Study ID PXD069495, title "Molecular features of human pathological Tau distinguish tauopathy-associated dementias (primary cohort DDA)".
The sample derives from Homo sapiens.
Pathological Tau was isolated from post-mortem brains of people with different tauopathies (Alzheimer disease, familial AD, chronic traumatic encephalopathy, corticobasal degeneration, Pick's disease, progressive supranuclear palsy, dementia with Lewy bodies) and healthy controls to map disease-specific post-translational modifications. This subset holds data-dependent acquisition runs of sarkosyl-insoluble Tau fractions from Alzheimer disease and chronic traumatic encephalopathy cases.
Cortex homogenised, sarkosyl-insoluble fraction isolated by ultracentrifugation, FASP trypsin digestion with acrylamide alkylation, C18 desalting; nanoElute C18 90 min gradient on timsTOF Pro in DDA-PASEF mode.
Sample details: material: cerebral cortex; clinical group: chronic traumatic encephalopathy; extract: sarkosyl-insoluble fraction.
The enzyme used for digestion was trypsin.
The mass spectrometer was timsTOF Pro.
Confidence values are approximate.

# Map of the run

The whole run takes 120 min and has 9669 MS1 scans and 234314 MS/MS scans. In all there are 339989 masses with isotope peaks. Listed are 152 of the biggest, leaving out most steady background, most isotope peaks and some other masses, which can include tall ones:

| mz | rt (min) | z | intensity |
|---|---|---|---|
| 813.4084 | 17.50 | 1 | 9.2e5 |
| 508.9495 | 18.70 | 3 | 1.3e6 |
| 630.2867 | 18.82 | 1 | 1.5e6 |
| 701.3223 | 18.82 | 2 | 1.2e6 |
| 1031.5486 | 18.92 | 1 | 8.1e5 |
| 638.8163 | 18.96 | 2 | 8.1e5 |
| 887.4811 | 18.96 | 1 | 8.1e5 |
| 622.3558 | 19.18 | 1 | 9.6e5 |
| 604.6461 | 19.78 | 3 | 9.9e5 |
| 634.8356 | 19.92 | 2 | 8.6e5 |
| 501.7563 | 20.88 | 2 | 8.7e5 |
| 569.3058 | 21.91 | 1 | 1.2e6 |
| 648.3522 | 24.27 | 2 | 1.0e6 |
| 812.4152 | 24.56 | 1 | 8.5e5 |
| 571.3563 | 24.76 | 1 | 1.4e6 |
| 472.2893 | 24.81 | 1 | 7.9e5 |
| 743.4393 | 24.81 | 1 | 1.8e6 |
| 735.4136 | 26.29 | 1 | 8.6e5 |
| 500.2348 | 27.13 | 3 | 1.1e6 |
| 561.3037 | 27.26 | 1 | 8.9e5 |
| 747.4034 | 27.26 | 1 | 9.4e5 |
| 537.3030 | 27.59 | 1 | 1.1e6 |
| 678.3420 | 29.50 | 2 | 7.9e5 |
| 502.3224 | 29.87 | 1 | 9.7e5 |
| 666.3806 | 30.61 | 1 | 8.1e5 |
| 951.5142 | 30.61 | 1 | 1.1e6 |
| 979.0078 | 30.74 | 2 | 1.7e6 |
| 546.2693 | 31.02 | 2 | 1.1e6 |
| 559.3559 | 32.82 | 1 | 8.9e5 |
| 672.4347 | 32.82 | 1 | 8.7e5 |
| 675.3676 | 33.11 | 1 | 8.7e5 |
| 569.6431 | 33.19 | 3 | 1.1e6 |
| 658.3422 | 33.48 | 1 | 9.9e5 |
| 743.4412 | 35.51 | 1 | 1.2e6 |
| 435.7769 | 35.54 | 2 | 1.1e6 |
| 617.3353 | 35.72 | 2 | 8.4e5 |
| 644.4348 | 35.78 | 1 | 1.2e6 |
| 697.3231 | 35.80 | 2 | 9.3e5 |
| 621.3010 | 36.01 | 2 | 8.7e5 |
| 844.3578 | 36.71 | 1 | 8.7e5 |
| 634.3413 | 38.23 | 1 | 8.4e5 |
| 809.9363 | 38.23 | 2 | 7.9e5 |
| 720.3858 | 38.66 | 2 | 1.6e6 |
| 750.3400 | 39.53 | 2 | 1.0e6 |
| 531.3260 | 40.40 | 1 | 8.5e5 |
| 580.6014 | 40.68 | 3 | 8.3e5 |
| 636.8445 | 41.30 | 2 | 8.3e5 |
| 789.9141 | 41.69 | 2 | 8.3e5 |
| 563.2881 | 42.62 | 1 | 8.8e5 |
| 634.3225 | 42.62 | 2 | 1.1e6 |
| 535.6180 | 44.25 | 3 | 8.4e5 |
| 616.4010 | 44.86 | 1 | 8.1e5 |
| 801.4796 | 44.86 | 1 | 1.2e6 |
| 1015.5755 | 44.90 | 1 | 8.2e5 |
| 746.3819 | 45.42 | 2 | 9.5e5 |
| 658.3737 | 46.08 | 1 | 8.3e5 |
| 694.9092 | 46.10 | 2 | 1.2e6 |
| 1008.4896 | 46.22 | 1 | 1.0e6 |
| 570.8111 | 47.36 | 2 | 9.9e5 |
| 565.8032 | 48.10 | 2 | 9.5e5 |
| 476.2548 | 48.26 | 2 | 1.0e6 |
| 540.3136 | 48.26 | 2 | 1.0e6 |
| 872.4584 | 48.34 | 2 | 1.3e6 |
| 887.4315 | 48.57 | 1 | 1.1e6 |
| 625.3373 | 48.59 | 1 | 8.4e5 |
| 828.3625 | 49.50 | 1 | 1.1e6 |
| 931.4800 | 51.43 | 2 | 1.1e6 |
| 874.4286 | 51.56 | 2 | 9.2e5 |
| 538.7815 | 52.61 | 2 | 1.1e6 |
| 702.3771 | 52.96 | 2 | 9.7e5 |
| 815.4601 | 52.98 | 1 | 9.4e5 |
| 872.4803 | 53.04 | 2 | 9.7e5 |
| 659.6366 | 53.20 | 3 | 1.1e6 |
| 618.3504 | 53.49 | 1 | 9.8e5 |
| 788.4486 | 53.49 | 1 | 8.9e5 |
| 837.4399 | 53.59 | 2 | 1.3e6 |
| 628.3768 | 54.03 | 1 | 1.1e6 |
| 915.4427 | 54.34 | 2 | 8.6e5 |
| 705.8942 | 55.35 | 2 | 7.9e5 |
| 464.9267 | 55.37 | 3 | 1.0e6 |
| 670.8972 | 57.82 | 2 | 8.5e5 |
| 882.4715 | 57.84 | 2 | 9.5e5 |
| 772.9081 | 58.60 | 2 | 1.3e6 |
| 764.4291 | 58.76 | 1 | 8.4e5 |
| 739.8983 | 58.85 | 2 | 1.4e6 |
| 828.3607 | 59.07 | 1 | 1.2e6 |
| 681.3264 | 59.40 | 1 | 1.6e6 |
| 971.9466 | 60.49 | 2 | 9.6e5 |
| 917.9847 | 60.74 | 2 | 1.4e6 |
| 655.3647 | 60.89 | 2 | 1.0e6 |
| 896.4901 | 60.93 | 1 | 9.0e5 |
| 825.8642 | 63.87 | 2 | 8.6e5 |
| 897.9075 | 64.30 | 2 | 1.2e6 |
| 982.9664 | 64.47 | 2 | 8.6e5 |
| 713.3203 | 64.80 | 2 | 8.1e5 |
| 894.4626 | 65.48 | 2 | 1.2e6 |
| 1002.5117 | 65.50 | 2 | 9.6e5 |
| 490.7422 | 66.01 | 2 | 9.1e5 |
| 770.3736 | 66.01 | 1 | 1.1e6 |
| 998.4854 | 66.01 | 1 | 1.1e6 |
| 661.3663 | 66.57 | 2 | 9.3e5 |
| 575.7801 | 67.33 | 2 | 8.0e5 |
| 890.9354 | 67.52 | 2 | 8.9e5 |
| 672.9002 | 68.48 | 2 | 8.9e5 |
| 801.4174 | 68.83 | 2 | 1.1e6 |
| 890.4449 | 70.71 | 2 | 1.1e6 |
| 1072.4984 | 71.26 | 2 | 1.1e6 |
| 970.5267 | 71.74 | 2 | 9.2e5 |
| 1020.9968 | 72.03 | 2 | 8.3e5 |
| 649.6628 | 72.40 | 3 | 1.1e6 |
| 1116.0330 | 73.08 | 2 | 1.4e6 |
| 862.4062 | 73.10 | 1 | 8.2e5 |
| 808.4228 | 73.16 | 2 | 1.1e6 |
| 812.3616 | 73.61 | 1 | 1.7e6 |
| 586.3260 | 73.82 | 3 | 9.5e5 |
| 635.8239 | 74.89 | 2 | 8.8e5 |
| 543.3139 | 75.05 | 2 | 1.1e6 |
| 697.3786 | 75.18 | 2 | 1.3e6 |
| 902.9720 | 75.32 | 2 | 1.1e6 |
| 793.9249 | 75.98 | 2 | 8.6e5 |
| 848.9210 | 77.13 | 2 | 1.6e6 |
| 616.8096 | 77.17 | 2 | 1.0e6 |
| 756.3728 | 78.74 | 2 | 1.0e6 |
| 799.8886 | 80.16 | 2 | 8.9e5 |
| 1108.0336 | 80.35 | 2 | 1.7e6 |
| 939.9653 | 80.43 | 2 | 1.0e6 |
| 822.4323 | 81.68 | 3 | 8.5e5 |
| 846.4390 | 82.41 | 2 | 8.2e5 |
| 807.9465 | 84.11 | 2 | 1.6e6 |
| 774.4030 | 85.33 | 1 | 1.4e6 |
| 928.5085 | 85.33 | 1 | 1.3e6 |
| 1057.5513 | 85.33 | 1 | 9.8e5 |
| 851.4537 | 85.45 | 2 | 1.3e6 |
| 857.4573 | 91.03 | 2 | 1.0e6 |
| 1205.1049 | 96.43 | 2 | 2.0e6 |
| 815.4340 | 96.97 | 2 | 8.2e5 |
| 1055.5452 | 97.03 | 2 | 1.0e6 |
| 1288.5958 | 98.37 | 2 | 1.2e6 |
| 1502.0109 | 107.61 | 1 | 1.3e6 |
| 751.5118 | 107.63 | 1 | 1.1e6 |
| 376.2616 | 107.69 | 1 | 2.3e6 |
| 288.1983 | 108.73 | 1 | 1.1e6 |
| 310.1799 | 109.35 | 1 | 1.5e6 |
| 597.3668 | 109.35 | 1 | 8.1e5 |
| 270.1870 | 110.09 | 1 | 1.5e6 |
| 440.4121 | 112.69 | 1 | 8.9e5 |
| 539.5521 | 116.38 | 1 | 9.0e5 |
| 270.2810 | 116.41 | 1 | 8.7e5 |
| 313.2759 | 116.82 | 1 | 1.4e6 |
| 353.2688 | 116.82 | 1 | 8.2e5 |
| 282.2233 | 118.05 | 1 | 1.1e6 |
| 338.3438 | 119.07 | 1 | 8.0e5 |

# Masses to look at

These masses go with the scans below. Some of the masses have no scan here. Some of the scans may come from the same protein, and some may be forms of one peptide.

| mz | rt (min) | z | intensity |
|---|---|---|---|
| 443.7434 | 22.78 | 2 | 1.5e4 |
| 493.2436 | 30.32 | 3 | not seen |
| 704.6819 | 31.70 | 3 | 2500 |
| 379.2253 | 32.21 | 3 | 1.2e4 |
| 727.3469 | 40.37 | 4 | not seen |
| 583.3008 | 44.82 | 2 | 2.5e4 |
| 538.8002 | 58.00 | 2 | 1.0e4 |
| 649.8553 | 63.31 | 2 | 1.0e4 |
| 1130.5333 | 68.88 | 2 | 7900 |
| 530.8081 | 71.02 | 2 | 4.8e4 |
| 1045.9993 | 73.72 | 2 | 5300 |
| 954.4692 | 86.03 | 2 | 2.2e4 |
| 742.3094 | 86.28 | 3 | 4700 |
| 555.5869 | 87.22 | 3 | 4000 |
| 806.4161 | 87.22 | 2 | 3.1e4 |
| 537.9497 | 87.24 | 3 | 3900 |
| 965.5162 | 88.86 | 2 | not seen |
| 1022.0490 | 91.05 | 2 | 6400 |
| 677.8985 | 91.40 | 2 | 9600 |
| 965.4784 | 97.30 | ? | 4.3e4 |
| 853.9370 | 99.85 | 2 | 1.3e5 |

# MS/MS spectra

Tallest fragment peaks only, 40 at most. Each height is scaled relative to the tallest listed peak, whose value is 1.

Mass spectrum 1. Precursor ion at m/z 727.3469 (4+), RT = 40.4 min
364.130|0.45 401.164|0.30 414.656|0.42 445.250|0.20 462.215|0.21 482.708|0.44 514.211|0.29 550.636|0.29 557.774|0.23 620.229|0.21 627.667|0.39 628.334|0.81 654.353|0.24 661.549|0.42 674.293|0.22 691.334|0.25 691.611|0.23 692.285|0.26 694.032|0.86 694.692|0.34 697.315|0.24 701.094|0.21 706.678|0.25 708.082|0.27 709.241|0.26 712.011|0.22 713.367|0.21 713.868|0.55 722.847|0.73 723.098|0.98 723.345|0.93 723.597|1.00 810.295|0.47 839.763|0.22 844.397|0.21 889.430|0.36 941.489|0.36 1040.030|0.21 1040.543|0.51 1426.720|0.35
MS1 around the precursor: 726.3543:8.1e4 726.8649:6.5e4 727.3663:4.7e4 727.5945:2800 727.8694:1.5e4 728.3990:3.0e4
Identified fragments: none made
Peptide: unassigned

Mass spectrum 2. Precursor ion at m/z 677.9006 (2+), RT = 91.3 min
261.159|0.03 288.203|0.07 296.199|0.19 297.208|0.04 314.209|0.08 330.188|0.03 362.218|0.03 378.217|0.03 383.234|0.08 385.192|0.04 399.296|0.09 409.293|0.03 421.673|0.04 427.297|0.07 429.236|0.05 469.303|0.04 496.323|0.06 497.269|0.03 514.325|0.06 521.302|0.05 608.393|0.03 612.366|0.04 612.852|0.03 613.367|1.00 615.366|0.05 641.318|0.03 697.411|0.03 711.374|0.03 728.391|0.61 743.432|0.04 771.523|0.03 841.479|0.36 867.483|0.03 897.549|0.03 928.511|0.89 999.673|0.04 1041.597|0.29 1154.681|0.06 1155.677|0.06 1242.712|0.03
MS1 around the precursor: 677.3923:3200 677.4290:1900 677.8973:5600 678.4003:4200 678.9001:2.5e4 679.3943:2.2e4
Identified fragments: y2 = 288.20; y5 = 613.37; y6 = 728.39; y7 = 841.48; y8 = 928.51; y9 = 1041.60; y9²⁺ = 521.30; y10 = 1154.68; b3 = 314.21; b5 = 514.33; y6-NH3 = 711.37; y11-NH3²⁺ = 612.85; b3-H2O = 296.20; internal LSLD = 429.24; y10 M+1 = 1155.68
Peptide: LSLLSLDPVELR (99%)
From: Metal transporter CNNM1 (CNNM1, Q9NRU3)

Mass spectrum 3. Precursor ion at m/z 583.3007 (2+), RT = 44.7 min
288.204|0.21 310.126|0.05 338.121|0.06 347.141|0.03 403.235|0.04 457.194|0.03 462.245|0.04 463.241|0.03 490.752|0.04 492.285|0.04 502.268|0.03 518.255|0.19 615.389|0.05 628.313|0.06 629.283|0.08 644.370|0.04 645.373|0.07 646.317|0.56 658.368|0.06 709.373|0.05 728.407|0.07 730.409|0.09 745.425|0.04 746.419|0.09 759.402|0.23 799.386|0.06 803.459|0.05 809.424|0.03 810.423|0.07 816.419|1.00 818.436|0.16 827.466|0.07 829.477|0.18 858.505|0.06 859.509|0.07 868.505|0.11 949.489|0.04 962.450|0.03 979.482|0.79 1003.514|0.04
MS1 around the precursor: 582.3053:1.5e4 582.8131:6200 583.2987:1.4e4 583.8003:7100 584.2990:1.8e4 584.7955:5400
Identified fragments: y2 = 288.20; y3 = 403.24; y4 = 518.26; y5 = 646.32; y6 = 759.40; y7 = 816.42; y8 = 979.48; y5-H2O = 628.31; y5-NH3 = 629.28; y7-NH3 = 799.39; y8-NH3 = 962.45; b5-H2O = 502.27
Peptide: SVYGLQN[Deamidated]DIR (98%)
From: Regulator of G-protein signaling 7 (RGS7, P49802)

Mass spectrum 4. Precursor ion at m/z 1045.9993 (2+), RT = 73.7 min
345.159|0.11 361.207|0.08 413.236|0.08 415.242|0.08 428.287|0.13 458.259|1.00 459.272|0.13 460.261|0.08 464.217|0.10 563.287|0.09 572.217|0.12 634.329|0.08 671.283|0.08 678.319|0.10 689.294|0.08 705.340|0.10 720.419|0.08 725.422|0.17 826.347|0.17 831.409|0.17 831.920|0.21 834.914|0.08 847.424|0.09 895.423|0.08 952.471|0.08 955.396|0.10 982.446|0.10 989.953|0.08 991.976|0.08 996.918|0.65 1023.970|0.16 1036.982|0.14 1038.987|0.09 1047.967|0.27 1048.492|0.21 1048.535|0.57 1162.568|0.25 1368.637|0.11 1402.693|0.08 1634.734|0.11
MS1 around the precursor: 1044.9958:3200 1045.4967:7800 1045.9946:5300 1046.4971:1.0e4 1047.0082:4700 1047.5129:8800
Identified fragments: y3 = 361.21; y4 = 458.26; y12 = 1402.69; b6 = 689.29; b7 = 826.35; b9 = 982.45; b5-H2O = 572.22; b6-H2O = 671.28; precursor-H2O²⁺ = 1036.98
Peptide: C[Propionamide]ANETVHGVEFDFIPDVK (85%)
From: Phosphoserine aminotransferase (PSAT1, Q9Y617)

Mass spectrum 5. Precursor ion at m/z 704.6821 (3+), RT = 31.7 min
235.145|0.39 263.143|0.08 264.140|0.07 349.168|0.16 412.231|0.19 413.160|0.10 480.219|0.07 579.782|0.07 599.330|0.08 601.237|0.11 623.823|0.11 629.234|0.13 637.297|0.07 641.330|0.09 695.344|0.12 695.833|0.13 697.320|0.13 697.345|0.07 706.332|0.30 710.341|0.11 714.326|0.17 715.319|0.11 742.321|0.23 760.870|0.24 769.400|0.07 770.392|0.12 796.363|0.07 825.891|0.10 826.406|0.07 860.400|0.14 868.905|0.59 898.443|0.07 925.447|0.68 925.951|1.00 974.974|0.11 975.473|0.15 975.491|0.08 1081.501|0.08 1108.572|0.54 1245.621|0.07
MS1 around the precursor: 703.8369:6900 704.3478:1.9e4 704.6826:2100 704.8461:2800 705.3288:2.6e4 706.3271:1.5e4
Identified fragments: y3 = 412.23; y7 = 769.40; y8 = 898.44; y10 = 1108.57; y11 = 1245.62; y12²⁺ = 710.34; y13²⁺ = 760.87; y15²⁺ = 868.91; y16²⁺ = 925.45; y17²⁺ = 974.97; b2 = 263.14; y6-NH3 = 695.34; y15-NH3²⁺ = 860.40; a2 = 235.15; internal TC[Propionamide]H = 413.16; y16²⁺ M+1 = 925.95; y17²⁺ M+1 = 975.47
Peptide: YVISETC[Propionamide]HPLEGNSVHQK (99%)
From: Isoform 3 of Microtubule-associated protein 4 (MAP4, P27816-3)

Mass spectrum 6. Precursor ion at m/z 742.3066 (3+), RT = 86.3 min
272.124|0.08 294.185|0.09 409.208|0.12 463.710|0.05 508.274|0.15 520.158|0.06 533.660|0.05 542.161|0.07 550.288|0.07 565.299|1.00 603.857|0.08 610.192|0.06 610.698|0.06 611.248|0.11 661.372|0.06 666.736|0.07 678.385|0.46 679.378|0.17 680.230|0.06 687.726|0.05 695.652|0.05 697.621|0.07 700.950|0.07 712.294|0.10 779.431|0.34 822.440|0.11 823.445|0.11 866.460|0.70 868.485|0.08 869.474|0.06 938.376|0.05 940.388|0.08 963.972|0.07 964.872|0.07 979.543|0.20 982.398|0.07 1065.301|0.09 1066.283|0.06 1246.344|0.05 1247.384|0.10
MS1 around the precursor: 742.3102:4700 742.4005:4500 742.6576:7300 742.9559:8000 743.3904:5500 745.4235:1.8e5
Identified fragments: y2 = 294.19; y3 = 409.21; y4 = 508.27; y5 = 565.30; y6 = 678.39; y7 = 779.43; y8 = 866.46; y9 = 979.54; b9-H2O = 1065.30; internal GVD = 272.12
Peptide: FADDTYTESYISTIGVDFK and an iron(III) ion in place of three protons (+52.911 Da), position not fixed by the fragments (40%)
From: Ras-related protein Rab-1B (RAB1B, Q9H0U4) (or a close relative), if the peptide is right

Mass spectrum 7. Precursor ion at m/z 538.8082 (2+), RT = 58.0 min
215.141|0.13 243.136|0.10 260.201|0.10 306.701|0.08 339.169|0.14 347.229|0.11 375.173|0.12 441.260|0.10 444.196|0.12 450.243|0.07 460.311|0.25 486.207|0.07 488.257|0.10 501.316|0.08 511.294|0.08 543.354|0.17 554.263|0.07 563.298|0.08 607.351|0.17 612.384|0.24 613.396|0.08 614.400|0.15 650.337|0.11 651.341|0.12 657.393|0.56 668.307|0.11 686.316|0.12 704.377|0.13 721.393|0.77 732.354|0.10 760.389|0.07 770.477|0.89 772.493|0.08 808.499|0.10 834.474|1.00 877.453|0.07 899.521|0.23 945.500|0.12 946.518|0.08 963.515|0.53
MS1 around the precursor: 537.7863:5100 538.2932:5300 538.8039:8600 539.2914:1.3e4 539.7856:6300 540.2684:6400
Identified fragments: y2 = 260.20; y3 = 347.23; y4 = 460.31; y5 = 607.35; y6 = 721.39; y7 = 834.47; y8 = 963.52; b2 = 243.14; y5-CH4SO = 543.35; y6-CH4SO = 657.39; y6-NH3 = 704.38; y7-CH4SO = 770.48; y8-CH4SO = 899.52; y8-H2O = 945.50; a2 = 215.14; internal LNM[Oxidation] = 375.17; internal LNM[Oxidation]L = 488.26
Peptide: LELNM[Oxidation]LSLK (99%)
From: Phosphoserine aminotransferase (PSAT1, Q9Y617)

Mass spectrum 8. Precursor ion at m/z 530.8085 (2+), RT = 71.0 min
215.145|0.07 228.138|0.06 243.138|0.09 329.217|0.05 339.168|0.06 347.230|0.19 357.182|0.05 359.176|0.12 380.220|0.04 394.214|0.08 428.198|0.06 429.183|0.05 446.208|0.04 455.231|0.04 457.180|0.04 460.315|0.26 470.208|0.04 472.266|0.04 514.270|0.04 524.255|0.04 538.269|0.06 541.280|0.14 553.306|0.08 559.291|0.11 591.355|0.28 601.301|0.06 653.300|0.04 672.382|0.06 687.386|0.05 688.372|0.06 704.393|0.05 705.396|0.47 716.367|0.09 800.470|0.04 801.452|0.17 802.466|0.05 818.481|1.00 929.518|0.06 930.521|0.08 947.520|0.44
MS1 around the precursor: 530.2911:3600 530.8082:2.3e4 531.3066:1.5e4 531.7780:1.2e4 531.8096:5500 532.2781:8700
Compared with scan 7, this peptide measures about 16.00 Da lighter. The peaks in common include that scan's y3 and y4. Shifted by that mass: scan 7's y5 to 591.36, y6 to 705.40, y7 to 818.48, y8 to 947.52.
Identified fragments: y3 = 347.23; y4 = 460.32; y5 = 591.36; y6 = 705.40; y7 = 818.48; y8 = 947.52; b5 = 601.30; y3-H2O = 329.22; y6-H2O = 687.39; y6-NH3 = 688.37; y7-H2O = 800.47; y7-NH3 = 801.45; y8-H2O = 929.52; internal LNM = 359.18; internal NMLS = 446.21
Peptide: LELNMLSLK (99%)
From: Phosphoserine aminotransferase (PSAT1, Q9Y617)

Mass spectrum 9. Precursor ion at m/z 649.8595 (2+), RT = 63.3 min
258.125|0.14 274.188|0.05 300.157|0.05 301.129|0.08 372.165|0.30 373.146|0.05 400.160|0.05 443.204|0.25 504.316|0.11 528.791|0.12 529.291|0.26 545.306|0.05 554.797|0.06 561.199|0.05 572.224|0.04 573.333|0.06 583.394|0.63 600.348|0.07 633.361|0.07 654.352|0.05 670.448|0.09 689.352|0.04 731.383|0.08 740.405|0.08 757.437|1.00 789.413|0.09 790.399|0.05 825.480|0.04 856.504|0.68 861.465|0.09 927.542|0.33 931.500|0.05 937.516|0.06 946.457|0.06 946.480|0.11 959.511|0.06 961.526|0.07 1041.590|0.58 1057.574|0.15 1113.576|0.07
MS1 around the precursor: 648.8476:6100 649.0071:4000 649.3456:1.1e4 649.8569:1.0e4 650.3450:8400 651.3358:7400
Identified fragments: y2 = 274.19; y5 = 583.39; y6 = 757.44; y7 = 856.50; y8 = 927.54; y9 = 1041.59; b2 = 258.13; b3 = 372.17; b4 = 443.20; y6-NH3 = 740.41; internal WN = 301.13
Peptide: AWNAVC[Propionamide]PLVVR (99%)
From: CYFIP-related Rac1 interactor A (CYRIA, Q9H0Q0)

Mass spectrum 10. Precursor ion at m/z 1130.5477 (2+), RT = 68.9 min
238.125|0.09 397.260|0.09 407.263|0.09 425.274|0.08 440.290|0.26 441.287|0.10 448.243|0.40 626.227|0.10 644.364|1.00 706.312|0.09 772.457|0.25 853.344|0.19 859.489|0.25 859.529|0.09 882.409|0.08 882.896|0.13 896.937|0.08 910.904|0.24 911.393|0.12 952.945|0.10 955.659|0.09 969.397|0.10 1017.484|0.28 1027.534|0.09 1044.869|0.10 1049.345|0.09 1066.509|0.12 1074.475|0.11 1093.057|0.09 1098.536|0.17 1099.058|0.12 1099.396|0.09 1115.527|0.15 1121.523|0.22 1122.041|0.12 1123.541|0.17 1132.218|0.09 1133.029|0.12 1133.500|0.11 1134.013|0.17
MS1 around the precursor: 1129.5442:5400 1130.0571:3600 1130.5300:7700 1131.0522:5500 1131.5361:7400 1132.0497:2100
Identified fragments: y4 = 448.24; y6 = 644.36; y7 = 772.46; y8 = 859.49; y16²⁺ = 910.90; y19²⁺ = 1066.51; b5 = 440.29; b7 = 706.31; b8 = 853.34; precursor-H2O²⁺ = 1121.52; precursor-NH3²⁺ = 1122.04
Peptide: GAVLVC[Trioxidation]DM[Oxidation]SSNFLSKPVDVSK (40%)
From: Phosphoserine aminotransferase (PSAT1, Q9Y617), if the peptide is right

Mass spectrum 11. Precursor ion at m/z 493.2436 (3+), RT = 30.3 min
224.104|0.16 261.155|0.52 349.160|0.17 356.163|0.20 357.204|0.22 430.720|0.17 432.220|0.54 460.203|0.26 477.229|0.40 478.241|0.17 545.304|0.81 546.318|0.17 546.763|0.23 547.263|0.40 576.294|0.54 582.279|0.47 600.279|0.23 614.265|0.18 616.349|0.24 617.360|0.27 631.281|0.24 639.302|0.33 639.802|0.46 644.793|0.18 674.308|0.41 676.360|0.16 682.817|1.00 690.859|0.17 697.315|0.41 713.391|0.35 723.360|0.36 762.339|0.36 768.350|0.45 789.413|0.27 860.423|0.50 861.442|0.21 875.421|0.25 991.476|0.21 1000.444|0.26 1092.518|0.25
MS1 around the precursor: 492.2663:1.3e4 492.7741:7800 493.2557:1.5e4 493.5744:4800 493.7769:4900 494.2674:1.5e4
Identified fragments: y2 = 261.16; y4 = 477.23; y5 = 576.29; y6 = 723.36; y7 = 860.42; y7²⁺ = 430.72; y8 = 991.48; y9 = 1092.52; y9²⁺ = 546.76; y10²⁺ = 582.28; y11²⁺ = 639.30; y12²⁺ = 682.82; y4-NH3 = 460.20; y12-NH3²⁺ = 674.31; b6-H2O = 600.28; y11²⁺ M+1 = 639.80
Peptide: LSNATMHFVSENK (99%)
From: CYFIP-related Rac1 interactor A (CYRIA, Q9H0Q0)

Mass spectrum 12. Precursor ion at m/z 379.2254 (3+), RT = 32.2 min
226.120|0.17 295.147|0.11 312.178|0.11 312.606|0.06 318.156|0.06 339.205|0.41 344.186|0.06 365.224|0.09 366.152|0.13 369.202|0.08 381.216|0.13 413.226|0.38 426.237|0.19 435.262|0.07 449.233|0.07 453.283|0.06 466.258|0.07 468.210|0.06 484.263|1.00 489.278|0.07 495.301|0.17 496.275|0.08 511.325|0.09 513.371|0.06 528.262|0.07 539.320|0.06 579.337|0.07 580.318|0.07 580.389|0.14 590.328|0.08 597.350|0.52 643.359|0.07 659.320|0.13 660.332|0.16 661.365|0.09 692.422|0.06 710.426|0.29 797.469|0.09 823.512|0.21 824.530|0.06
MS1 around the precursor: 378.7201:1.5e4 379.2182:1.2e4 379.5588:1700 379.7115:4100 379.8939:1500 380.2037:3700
Identified fragments: y2 = 312.18; y3 = 413.23; y4 = 484.26; y5 = 597.35; y6 = 710.43; y7 = 823.51; b4 = 426.24; b5 = 539.32; y2-NH3 = 295.15; y4-H2O = 466.26; y5-H2O = 579.34; y5-NH3 = 580.32; y6-H2O = 692.42; a5 = 511.33; internal PQ = 226.12; internal PQL = 339.21
Peptide: SPQLLLATHR (99%)
From: Metal transporter CNNM1 (CNNM1, Q9NRU3)

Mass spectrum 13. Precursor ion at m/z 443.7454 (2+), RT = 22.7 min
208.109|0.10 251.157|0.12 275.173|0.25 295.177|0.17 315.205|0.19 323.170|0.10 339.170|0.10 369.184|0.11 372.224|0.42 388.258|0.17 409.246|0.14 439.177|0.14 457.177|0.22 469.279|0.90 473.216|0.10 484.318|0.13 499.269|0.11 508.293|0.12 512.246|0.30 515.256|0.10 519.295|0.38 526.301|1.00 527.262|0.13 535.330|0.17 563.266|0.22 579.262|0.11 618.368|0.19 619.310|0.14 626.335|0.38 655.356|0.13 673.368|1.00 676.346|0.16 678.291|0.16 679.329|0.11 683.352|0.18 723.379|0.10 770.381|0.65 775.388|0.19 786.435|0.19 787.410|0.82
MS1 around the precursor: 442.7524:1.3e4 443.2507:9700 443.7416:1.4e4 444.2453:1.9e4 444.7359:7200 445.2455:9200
Identified fragments: y3 = 315.21; y4 = 372.22; y5 = 469.28; y6 = 526.30; y7 = 673.37; y8 = 787.41; b5 = 515.26; y8-NH3 = 770.38; internal PGPA = 323.17
Peptide: VNFGPGPAK (99%)
From: Phosphoserine aminotransferase (PSAT1, Q9Y617)

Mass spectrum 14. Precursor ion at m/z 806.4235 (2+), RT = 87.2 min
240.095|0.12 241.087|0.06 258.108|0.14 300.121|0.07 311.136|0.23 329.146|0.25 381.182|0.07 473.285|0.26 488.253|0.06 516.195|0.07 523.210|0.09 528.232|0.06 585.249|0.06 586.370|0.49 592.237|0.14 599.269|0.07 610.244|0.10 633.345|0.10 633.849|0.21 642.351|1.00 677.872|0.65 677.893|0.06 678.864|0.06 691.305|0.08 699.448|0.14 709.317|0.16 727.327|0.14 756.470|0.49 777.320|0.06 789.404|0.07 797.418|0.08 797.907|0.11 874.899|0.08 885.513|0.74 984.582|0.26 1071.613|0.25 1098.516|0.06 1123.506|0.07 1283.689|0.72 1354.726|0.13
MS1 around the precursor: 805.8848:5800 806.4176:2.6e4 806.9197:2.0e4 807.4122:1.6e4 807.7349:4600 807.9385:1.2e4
Identified fragments: y4 = 473.29; y5 = 586.37; y6 = 699.45; y7 = 756.47; y8 = 885.51; y9 = 984.58; y10 = 1071.61; y12 = 1283.69; y12²⁺ = 642.35; y13 = 1354.73; y13²⁺ = 677.87; b2 = 258.11; b3 = 329.15; b7 = 727.33; y12-H2O²⁺ = 633.35; b2-H2O = 240.10; b3-H2O = 311.14; b5-H2O = 523.21; b6-H2O = 610.24; b7-H2O = 709.32; precursor-H2O²⁺ = 797.42; precursor-NH3²⁺ = 797.91; internal PDS = 300.12; internal PDSVE = 528.23; internal PDSVEG = 585.25
Peptide: EQAPDSVEGLLNALR (99%)
From: CYFIP-related Rac1 interactor A (CYRIA, Q9H0Q0)

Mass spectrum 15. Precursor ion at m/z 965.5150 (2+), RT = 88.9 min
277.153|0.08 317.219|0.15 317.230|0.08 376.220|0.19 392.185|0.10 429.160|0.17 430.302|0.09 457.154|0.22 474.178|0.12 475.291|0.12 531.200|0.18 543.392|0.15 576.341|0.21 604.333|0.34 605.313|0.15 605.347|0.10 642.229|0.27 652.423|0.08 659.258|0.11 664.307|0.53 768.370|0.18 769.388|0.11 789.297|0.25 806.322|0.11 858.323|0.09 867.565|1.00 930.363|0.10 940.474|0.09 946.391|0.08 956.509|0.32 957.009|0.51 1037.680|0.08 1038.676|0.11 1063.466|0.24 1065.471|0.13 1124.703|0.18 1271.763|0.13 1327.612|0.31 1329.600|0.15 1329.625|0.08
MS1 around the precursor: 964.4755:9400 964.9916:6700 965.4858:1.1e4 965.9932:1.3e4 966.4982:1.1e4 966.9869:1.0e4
Identified fragments: y3 = 317.22; y4 = 430.30; y5 = 543.39; y8 = 867.57; y10 = 1037.68; y11 = 1124.70; y12 = 1271.76; b5 = 474.18; b6 = 531.20; b7 = 659.26; b8 = 806.32; b11 = 1063.47; b5-NH3 = 457.15; b7-NH3 = 642.23; b8-NH3 = 789.30; b10-H2O = 946.39; precursor-H2O²⁺ = 956.51; precursor-NH3²⁺ = 957.01
Peptide: QGGGC[Propionamide]GQFSAVPLNLIGLK (99%)
From: Phosphoserine aminotransferase (PSAT1, Q9Y617)

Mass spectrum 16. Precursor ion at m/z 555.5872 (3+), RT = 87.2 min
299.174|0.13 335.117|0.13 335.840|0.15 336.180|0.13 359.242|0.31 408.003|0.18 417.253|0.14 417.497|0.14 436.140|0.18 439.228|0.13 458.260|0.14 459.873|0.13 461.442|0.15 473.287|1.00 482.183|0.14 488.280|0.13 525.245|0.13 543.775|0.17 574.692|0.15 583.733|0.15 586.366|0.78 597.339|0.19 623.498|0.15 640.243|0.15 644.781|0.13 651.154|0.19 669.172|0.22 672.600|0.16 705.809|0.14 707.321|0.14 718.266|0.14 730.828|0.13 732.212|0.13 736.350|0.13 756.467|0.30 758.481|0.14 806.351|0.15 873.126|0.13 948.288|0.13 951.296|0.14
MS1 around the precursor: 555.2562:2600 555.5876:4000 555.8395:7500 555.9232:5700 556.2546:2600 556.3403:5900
Identified fragments: y3 = 359.24; y4 = 473.29; y5 = 586.37; y7 = 756.47; b9-H2O = 948.29
Peptide: EQAPDSVEGLLNALR plus an iron(III) ion in place of three protons (+52.911 Da), site not determined (40%)
From: CYFIP-related Rac1 interactor A (CYRIA, Q9H0Q0), if the peptide is right

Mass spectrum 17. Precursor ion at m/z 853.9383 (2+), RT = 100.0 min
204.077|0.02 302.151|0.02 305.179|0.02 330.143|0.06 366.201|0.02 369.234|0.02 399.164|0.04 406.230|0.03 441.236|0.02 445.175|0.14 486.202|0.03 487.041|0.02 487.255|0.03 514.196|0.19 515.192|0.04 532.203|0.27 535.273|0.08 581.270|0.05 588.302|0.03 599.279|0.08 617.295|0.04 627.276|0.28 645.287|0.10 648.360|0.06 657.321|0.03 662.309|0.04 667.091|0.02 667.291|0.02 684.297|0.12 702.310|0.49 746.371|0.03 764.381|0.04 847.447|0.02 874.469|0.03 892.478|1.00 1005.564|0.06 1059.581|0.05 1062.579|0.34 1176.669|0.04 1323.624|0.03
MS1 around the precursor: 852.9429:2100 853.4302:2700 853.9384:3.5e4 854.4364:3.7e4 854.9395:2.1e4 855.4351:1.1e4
Identified fragments: y3 = 305.18; y4 = 406.23; y5 = 535.27; y6 = 648.36; y8 = 892.48; y9 = 1005.56; y10 = 1062.58; b3 = 330.14; b4 = 445.18; b5 = 532.20; b6 = 645.29; b7 = 702.31; y8-H2O = 874.47; b5-H2O = 514.20; b6-H2O = 627.28; b7-H2O = 684.30; a3 = 302.15; a6 = 617.30; internal PFLE = 487.26; internal PFLET = 588.30
Peptide: [Glu->pyro-Glu]-EFADSLGIPFLETSAK (75%)
From: Ras-related protein Rab-1B (RAB1B, Q9H0U4) (or a close relative), if the peptide is right

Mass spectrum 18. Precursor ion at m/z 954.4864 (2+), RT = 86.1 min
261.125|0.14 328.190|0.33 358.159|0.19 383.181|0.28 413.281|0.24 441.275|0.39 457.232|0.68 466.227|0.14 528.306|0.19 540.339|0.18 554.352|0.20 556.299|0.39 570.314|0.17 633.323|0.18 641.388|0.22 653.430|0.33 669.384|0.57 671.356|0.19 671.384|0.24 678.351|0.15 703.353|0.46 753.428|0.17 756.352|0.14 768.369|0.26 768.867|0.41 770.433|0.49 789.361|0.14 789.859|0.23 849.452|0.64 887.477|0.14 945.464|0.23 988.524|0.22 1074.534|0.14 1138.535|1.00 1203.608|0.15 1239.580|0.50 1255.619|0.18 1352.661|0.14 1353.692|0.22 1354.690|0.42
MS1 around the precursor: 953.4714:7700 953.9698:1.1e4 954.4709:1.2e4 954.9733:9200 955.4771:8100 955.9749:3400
Identified fragments: y5 = 756.35; y9 = 1138.54; y10 = 1239.58; y11 = 1352.66; b3 = 328.19; b4 = 457.23; b5 = 556.30; b6 = 669.38; b7 = 770.43; a5 = 528.31; a6 = 641.39; precursor-H2O²⁺ = 945.46; internal VEE = 358.16
Peptide: VVEEVLTPLGDC[Propionamide]FM[Oxidation]LR (90%)
From: Metal transporter CNNM1 (CNNM1, Q9NRU3)

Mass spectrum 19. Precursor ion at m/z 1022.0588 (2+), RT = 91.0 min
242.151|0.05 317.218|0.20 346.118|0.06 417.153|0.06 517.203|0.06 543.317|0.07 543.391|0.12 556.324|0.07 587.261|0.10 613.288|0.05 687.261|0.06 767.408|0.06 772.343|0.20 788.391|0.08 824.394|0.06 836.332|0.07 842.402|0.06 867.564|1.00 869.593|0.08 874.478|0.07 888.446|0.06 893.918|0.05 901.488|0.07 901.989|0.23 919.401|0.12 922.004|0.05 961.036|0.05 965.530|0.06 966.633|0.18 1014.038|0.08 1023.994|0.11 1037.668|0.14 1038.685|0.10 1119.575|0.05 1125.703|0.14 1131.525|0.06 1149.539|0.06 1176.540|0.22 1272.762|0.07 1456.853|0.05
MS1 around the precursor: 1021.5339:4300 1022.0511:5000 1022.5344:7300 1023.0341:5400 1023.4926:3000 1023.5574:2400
Relative to scan 15, the neutral mass is about 113.09 Da heavier. The peaks in common include that scan's y3, y5, y8 and y10. Shifted by that mass: that scan's b5 to 587.26 (b6 here), b7 to 772.34 (b8 here), b8 to 919.40 (b9 here), b11 to 1176.54 (b12 here).
Identified fragments: y3 = 317.22; y5 = 543.39; y8 = 867.56; y9 = 966.63; y10 = 1037.67; y14 = 1456.85; y18²⁺ = 901.49; y19²⁺ = 965.53; b2 = 242.15; b6 = 587.26; b8 = 772.34; b9 = 919.40; b12 = 1176.54; internal GGGC[Propionamide] = 346.12; internal GC[Propionamide]GQ = 417.15
Peptide: LQGGGC[Propionamide]GQFSAVPLNLIGLK (99%)
From: Phosphoserine aminotransferase (PSAT1, Q9Y617)

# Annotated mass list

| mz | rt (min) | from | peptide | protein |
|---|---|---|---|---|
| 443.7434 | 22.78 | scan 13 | VNFGPGPAK | PSAT1 |
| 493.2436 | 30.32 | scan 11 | LSNATMHFVSENK | CYRIA |
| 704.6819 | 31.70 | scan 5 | YVISETC[Propionamide]HPLEGNSVHQK | MAP4 |
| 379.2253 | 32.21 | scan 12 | SPQLLLATHR | CNNM1 |
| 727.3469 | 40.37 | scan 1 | unknown | - |
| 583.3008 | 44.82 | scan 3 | SVYGLQN[Deamidated]DIR | RGS7 |
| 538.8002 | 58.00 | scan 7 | LELNM[Oxidation]LSLK | PSAT1 |
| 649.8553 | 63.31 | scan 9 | AWNAVC[Propionamide]PLVVR | CYRIA |
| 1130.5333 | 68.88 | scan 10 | GAVLVC[Trioxidation]DM[Oxidation]SSNFLSKPVDVSK (only a guess) | PSAT1, if the peptide is right |
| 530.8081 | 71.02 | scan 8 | LELNMLSLK | PSAT1 |
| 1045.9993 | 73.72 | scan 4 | C[Propionamide]ANETVHGVEFDFIPDVK | PSAT1 |
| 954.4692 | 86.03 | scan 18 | VVEEVLTPLGDC[Propionamide]FM[Oxidation]LR | CNNM1 |
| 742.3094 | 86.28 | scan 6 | FADDTYTESYISTIGVDFK plus an iron(III) ion in place of three protons (+52.911 Da), site not determined (only a guess) | RAB1B (or a close relative), if the peptide is right |
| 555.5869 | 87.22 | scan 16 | EQAPDSVEGLLNALR with an iron(III) ion in place of three protons (+52.911 Da) (unlocalised) (only a guess) | CYRIA, if the peptide is right |
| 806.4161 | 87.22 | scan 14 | EQAPDSVEGLLNALR | CYRIA |
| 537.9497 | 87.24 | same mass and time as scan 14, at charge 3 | EQAPDSVEGLLNALR | CYRIA |
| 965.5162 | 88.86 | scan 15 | QGGGC[Propionamide]GQFSAVPLNLIGLK | PSAT1 |
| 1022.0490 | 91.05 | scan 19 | LQGGGC[Propionamide]GQFSAVPLNLIGLK | PSAT1 |
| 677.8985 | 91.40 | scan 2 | LSLLSLDPVELR | CNNM1 |
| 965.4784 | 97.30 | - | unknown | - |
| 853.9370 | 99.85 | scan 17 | [Glu->pyro-Glu]-EFADSLGIPFLETSAK (uncertain) | RAB1B (or a close relative), if the peptide is right |

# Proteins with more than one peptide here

- Scans 2, 12 and 18: 3 peptides of Metal transporter CNNM1 (CNNM1, Q9NRU3). These scans cover residues 244-255, 428-443 and 606-615 of its 951 residues.
- Scans 4, 7, 8, 13, 15 and 19: 5 peptides of Phosphoserine aminotransferase (PSAT1, Q9Y617). These scans cover residues 8-16, 75-94, 152-169 and 325-333 of its 370 residues. Scan 10 may belong here too.
- Scans 9, 11 and 14: 3 peptides of CYFIP-related Rac1 interactor A (CYRIA, Q9H0Q0). These scans cover residues 78-88, 200-212 and 289-303 of its 323 residues. Scan 16 may belong here too.